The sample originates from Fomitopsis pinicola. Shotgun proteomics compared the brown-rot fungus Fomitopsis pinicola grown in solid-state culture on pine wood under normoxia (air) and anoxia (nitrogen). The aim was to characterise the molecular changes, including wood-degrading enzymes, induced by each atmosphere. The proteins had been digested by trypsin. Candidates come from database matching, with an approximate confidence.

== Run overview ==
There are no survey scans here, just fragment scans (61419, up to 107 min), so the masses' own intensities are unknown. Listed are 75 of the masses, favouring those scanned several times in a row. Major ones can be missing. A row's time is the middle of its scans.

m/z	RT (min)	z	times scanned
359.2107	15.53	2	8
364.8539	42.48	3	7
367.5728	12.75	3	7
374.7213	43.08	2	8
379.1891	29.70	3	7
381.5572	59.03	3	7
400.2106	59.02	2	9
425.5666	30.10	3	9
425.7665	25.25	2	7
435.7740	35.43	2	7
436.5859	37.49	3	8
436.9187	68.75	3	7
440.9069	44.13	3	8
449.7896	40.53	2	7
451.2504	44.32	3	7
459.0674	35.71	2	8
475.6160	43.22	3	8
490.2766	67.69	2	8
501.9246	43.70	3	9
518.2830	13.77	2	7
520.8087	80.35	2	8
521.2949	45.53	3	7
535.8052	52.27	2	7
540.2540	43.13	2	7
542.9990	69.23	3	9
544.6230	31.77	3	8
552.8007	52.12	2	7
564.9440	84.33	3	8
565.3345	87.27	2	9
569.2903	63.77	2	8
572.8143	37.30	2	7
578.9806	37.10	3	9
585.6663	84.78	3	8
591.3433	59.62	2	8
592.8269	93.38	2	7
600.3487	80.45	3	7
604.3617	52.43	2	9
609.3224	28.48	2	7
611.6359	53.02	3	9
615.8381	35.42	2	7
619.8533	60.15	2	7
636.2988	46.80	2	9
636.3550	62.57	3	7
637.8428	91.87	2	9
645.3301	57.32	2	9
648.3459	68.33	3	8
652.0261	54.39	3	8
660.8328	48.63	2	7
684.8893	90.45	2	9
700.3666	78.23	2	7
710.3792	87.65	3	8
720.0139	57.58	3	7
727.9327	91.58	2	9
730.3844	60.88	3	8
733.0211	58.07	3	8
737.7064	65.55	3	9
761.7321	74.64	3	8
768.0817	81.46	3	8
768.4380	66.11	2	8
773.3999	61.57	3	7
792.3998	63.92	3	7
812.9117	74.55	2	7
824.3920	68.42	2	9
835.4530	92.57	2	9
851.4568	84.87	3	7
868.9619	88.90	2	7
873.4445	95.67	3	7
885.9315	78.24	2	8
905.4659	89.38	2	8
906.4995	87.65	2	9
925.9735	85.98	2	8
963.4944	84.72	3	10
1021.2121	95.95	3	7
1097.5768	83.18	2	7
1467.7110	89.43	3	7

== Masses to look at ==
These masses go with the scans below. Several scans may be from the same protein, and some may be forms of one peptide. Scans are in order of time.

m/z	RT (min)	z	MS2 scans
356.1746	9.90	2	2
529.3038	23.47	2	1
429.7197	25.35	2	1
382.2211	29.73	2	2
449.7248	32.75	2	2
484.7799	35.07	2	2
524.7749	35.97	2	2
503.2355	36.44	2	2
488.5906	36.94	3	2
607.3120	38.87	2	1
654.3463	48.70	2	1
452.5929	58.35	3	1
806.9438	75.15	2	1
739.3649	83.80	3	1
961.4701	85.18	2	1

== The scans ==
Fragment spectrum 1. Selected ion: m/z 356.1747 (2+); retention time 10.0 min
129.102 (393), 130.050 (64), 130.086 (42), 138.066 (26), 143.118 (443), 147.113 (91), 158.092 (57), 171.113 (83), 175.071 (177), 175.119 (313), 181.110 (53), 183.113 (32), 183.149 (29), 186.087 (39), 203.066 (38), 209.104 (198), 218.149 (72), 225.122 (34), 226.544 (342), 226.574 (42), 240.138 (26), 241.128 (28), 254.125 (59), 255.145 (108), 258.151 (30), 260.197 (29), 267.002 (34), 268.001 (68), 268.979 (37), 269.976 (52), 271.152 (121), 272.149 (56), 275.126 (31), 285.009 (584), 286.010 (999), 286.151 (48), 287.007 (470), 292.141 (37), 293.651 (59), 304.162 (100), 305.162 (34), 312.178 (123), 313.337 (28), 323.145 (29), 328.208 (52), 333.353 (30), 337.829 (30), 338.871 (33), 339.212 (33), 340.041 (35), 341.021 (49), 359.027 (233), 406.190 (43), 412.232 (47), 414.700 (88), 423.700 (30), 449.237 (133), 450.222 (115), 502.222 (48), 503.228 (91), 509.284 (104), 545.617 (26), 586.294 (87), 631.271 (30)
Best match: no peptide assigned

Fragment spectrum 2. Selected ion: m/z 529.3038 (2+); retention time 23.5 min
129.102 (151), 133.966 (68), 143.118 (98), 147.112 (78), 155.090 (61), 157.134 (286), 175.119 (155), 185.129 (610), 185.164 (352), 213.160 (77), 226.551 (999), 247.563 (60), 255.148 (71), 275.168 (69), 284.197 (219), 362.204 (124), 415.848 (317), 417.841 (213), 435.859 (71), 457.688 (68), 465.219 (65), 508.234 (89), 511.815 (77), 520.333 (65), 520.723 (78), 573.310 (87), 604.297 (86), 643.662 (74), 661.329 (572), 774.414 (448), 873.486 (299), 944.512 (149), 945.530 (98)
Best match: IAVIGNQSAGK (very strong)
Source protein: GED domain-containing protein (FOMPIDRAFT_1034335, S8ENW9, Fomitopsis schrenkii)
Fragment matches: y1 at 147.112, y3 at 275.168, y4 at 362.204, y6 at 604.297, y7 at 661.329, y8 at 774.414, y9 at 873.486, y10 at 944.512, b2 at 185.129, b3 at 284.197, y1-H2O at 129.102, a2 at 157.134, int VI-CO at 185.164, int VI at 213.160

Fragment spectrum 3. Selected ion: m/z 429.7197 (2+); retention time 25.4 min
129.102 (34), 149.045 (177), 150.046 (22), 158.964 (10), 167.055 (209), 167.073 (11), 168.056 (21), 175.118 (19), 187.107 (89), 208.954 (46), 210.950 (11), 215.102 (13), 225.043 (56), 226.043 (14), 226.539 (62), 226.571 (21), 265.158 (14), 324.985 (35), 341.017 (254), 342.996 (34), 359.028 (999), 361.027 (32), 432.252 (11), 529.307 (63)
Best match: DVDPSGLR (strong)
Source protein: GED domain-containing protein (FOMPIDRAFT_1034335, S8ENW9, Fomitopsis schrenkii)
Fragment matches: y1 at 175.118, y4 at 432.252, y5 at 529.307, y5²⁺ at 265.158, b2 at 215.102, a2 at 187.107

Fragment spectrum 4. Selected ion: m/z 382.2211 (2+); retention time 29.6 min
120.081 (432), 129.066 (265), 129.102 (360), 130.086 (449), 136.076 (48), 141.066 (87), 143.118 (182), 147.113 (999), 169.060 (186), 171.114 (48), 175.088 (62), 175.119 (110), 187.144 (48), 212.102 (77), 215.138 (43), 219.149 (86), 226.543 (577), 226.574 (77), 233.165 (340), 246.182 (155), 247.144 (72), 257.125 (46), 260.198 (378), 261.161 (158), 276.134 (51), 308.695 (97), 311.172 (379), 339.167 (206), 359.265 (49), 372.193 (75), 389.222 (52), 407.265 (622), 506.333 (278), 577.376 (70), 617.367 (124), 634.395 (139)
Best match: EGAVFIK (very strong)
Source protein: Xylose isomerase-like TIM barrel domain-containing protein (FOMPIDRAFT_1039998, S8EI03, Fomitopsis schrenkii)
Fragment matches: y1 at 147.113, y2 at 260.198, y3 at 407.265, y4 at 506.333, y5 at 577.376, y6 at 634.395, y1-H2O at 129.102, y1-NH3 at 130.086, y6-NH3 at 617.367, b2-H2O at 169.060, b4-H2O at 339.167, int GA at 129.066, int AV-CO at 143.118, int AV at 171.114, int VF-CO at 219.149, int FI-CO at 233.165, int VF at 247.144, int FI at 261.161, imm F at 120.081

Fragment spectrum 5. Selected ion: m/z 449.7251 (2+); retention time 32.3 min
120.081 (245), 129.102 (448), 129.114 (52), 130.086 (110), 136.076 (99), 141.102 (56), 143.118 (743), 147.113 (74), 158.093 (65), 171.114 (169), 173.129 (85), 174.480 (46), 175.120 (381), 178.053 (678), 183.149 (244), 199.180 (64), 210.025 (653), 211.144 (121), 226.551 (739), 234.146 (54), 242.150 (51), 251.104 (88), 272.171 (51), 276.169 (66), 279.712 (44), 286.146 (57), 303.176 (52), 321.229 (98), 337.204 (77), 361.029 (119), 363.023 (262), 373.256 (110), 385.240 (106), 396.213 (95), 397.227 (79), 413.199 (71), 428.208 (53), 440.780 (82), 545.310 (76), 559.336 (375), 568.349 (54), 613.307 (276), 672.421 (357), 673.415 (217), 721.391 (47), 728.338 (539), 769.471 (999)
Best match: AVDYFQR (weak)
Source protein: Cytochrome c-type biogenesis protein H TPR domain-containing protein (FOMPIDRAFT_79914, S8F8U0, Fomitopsis schrenkii), if the peptide is right
Fragment matches: y1 at 175.120, y2 at 303.176, y4 at 613.307, y5 at 728.338, b2 at 171.114, y1-NH3 at 158.093, a2 at 143.118, imm F at 120.081, imm R at 129.114, imm Y at 136.076

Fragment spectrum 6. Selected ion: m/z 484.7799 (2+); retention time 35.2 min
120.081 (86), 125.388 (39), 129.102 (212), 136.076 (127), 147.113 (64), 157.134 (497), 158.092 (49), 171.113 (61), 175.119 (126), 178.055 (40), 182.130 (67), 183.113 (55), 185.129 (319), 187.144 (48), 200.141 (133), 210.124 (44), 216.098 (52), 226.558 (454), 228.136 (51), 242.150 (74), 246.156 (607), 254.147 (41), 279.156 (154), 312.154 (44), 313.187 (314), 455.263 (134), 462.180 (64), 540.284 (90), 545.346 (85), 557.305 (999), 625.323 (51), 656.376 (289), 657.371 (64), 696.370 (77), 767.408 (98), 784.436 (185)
Best match: ALQVPVDAR (very strong)
Source protein: Xylose isomerase-like TIM barrel domain-containing protein (FOMPIDRAFT_1039998, S8EI03, Fomitopsis schrenkii)
Fragment matches: y1 at 175.119, y2 at 246.156, y5 at 557.305, y5²⁺ at 279.156, y6 at 656.376, y7 at 784.436, b2 at 185.129, b3 at 313.187, y1-NH3 at 158.092, y7-NH3 at 767.408, a2 at 157.134, int QV-CO at 200.141, int QV at 228.136, int LQ at 242.150, int PVD at 312.154

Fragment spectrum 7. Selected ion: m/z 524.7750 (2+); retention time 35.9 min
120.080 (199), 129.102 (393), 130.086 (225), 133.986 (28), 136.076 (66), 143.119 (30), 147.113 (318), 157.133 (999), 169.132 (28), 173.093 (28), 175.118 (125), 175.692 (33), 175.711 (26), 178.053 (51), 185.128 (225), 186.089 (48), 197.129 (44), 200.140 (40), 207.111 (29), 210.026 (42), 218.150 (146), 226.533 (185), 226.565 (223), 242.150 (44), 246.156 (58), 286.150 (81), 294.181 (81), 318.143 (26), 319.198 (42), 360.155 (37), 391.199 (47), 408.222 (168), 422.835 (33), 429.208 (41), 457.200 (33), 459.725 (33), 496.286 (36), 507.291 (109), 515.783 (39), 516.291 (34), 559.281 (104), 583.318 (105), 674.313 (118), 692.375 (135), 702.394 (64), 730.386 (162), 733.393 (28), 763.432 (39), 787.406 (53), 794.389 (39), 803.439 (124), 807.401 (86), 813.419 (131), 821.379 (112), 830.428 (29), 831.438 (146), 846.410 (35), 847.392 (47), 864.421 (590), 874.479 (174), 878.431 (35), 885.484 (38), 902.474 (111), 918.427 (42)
Best match: ALGDGQVNFK (very strong)
Source protein: Xylose isomerase-like TIM barrel domain-containing protein (FOMPIDRAFT_1039998, S8EI03, Fomitopsis schrenkii)
Fragment matches: y1 at 147.113, y2 at 294.181, y3 at 408.222, y4 at 507.291, y6 at 692.375, y7 at 807.401, y8 at 864.421, b2 at 185.128, b3 at 242.150, y1-H2O at 129.102, y1-NH3 at 130.086, y3-NH3 at 391.199, y8-H2O at 846.410, y8-NH3 at 847.392, a2 at 157.133, int GQ at 186.089, imm F at 120.080

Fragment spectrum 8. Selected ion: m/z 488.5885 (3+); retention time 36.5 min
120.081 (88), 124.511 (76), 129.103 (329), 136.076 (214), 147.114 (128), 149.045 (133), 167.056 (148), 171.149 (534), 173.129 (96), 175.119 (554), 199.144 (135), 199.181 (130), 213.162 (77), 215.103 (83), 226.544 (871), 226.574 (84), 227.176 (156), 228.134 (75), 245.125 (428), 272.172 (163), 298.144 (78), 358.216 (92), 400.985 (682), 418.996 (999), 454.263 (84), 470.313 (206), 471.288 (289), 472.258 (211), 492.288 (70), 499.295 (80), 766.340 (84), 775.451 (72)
Best match: unknown

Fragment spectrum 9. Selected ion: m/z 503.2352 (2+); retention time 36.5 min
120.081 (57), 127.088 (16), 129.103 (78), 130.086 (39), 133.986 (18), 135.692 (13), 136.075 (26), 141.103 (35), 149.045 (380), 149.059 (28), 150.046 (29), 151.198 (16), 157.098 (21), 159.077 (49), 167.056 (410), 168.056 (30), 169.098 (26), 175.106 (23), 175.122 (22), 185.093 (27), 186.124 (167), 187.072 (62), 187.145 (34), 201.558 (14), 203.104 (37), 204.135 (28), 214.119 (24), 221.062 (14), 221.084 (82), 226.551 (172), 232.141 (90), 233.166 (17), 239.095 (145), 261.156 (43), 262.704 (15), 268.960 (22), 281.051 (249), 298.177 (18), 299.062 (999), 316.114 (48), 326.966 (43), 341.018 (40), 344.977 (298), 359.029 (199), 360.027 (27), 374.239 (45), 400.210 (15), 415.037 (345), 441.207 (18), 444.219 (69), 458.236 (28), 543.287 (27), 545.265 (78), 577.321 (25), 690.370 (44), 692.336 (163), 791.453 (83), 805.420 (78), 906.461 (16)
Best match: DAEFVPDGR (strong)
Source protein: Xylose isomerase-like TIM barrel domain-containing protein (FOMPIDRAFT_1039998, S8EI03, Fomitopsis schrenkii)
Fragment matches: y1 at 175.122, y2 at 232.141, y4 at 444.219, y5 at 543.287, y6 at 690.370, b2 at 187.072, b3 at 316.114, a2 at 159.077, imm F at 120.081

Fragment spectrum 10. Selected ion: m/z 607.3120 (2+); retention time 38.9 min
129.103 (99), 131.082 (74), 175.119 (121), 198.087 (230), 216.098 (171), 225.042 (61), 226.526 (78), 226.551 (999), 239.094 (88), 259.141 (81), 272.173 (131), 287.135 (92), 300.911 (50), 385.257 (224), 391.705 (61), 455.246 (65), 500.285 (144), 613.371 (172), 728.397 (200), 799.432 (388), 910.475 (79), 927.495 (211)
Best match: ASGAQADLDLPR (very strong)
Source protein: GED domain-containing protein (FOMPIDRAFT_1034335, S8ENW9, Fomitopsis schrenkii)
Fragment matches: y1 at 175.119, y2 at 272.173, y3 at 385.257, y4 at 500.285, y5 at 613.371, y6 at 728.397, y7 at 799.432, y8 at 927.495, b3 at 216.098, b4 at 287.135, y7-NH3²⁺ at 391.705, y8-NH3 at 910.475, y8-H2O²⁺ at 455.246, b3-H2O at 198.087, a2 at 131.082, a4 at 259.141

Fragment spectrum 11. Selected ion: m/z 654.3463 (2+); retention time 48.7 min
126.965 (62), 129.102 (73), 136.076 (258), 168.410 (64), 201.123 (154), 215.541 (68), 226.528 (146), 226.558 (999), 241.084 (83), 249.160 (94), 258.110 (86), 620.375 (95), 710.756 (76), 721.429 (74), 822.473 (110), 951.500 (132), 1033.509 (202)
Best match: EVQETTFGGVIK (strong)
Source protein: GED domain-containing protein (FOMPIDRAFT_1034335, S8ENW9, Fomitopsis schrenkii)
Fragment matches: y6 at 620.375, y7 at 721.429, y8 at 822.473, y9 at 951.500, y1-H2O at 129.102, a2 at 201.123

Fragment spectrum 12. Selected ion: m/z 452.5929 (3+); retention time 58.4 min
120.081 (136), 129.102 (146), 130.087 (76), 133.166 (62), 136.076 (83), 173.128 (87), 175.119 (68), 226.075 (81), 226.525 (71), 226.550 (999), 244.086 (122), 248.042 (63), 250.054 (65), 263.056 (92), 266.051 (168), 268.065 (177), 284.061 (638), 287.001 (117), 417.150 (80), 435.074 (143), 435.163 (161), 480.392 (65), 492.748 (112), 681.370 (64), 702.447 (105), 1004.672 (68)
Best match: no confident match

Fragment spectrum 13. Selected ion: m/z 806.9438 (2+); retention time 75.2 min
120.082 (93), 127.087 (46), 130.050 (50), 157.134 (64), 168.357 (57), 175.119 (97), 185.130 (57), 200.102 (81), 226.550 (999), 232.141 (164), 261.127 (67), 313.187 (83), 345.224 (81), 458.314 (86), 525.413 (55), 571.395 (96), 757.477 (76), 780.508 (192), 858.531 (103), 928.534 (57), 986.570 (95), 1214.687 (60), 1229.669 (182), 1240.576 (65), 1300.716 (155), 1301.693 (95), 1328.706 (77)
Best match: LAQANEQTWLLIGR (very strong)
Source protein: Cytochrome c-type biogenesis protein H TPR domain-containing protein (FOMPIDRAFT_79914, S8F8U0, Fomitopsis schrenkii)
Fragment matches: y1 at 175.119, y2 at 232.141, y3 at 345.224, y4 at 458.314, y5 at 571.395, y6 at 757.477, y7 at 858.531, y8 at 986.570, y10 at 1229.669, y11 at 1300.716, b2 at 185.130, b3 at 313.187, a2 at 157.134, int AQ at 200.102

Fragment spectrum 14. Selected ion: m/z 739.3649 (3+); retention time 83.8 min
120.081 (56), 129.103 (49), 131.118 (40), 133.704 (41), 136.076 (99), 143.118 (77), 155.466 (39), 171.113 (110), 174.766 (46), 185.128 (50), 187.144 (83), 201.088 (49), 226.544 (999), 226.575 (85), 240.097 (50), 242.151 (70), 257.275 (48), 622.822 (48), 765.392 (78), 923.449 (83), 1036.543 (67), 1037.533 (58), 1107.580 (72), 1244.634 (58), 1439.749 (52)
Best match: VAEQMGNLEHALSAYENALR (strong)
Source protein: Cytochrome c-type biogenesis protein H TPR domain-containing protein (FOMPIDRAFT_79914, S8F8U0, Fomitopsis schrenkii)
Fragment matches: y6 at 765.392, y8 at 923.449, y9 at 1036.543, y10 at 1107.580, y11 at 1244.634, y11²⁺ at 622.822, b2 at 171.113, a2 at 143.118, imm Y at 136.076

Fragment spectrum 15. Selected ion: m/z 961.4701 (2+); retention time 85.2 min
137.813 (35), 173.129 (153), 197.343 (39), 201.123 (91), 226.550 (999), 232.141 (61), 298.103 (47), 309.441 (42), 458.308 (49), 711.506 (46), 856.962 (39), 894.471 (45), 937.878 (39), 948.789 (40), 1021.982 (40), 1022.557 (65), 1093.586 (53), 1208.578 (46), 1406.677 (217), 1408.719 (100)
Best match: SLEADPTDAQSWYLLGR (strong)
Source protein: Cytochrome c-type biogenesis protein H TPR domain-containing protein (FOMPIDRAFT_79914, S8F8U0, Fomitopsis schrenkii)
Fragment matches: y2 at 232.141, y4 at 458.308, y7 at 894.471, y8 at 1022.557, y9 at 1093.586, b2 at 201.123, a2 at 173.129

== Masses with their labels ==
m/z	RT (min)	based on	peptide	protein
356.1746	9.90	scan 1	unlabelled	-
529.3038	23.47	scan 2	IAVIGNQSAGK	GED domain-containing protein (S8ENW9)
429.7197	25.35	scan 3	DVDPSGLR	GED domain-containing protein (S8ENW9)
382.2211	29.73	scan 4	EGAVFIK	Xylose isomerase-like TIM barrel domain-containing protein (S8EI03)
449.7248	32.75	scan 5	AVDYFQR (uncertain)	Cytochrome c-type biogenesis protein H TPR domain-containing protein (S8F8U0), if the peptide is right
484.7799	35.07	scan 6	ALQVPVDAR	Xylose isomerase-like TIM barrel domain-containing protein (S8EI03)
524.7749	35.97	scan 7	ALGDGQVNFK	Xylose isomerase-like TIM barrel domain-containing protein (S8EI03)
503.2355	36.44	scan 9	DAEFVPDGR	Xylose isomerase-like TIM barrel domain-containing protein (S8EI03)
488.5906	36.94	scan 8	unlabelled	-
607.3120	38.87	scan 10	ASGAQADLDLPR	GED domain-containing protein (S8ENW9)
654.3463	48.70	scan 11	EVQETTFGGVIK	GED domain-containing protein (S8ENW9)
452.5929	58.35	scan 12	unlabelled	-
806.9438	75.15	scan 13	LAQANEQTWLLIGR	Cytochrome c-type biogenesis protein H TPR domain-containing protein (S8F8U0)
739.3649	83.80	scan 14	VAEQMGNLEHALSAYENALR	Cytochrome c-type biogenesis protein H TPR domain-containing protein (S8F8U0)
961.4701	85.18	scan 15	SLEADPTDAQSWYLLGR	Cytochrome c-type biogenesis protein H TPR domain-containing protein (S8F8U0)

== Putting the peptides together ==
- Scans 2, 3, 10 and 11: 4 peptides of GED domain-containing protein (FOMPIDRAFT_1034335, S8ENW9, Fomitopsis schrenkii). These scans cover residues 33-55, 109-120 and 239-246 of its 879 residues.
- Scans 4, 6, 7 and 9: 4 peptides of Xylose isomerase-like TIM barrel domain-containing protein (FOMPIDRAFT_1039998, S8EI03, Fomitopsis schrenkii). These scans cover residues 41-49, 248-256, 275-284 and 316-322 of its 354 residues.
- Scans 13, 14 and 15: 3 peptides of Cytochrome c-type biogenesis protein H TPR domain-containing protein (FOMPIDRAFT_79914, S8F8U0, Fomitopsis schrenkii). These scans cover residues 47-80 and 295-311 of its 1145 residues. Scan 5 may belong here too.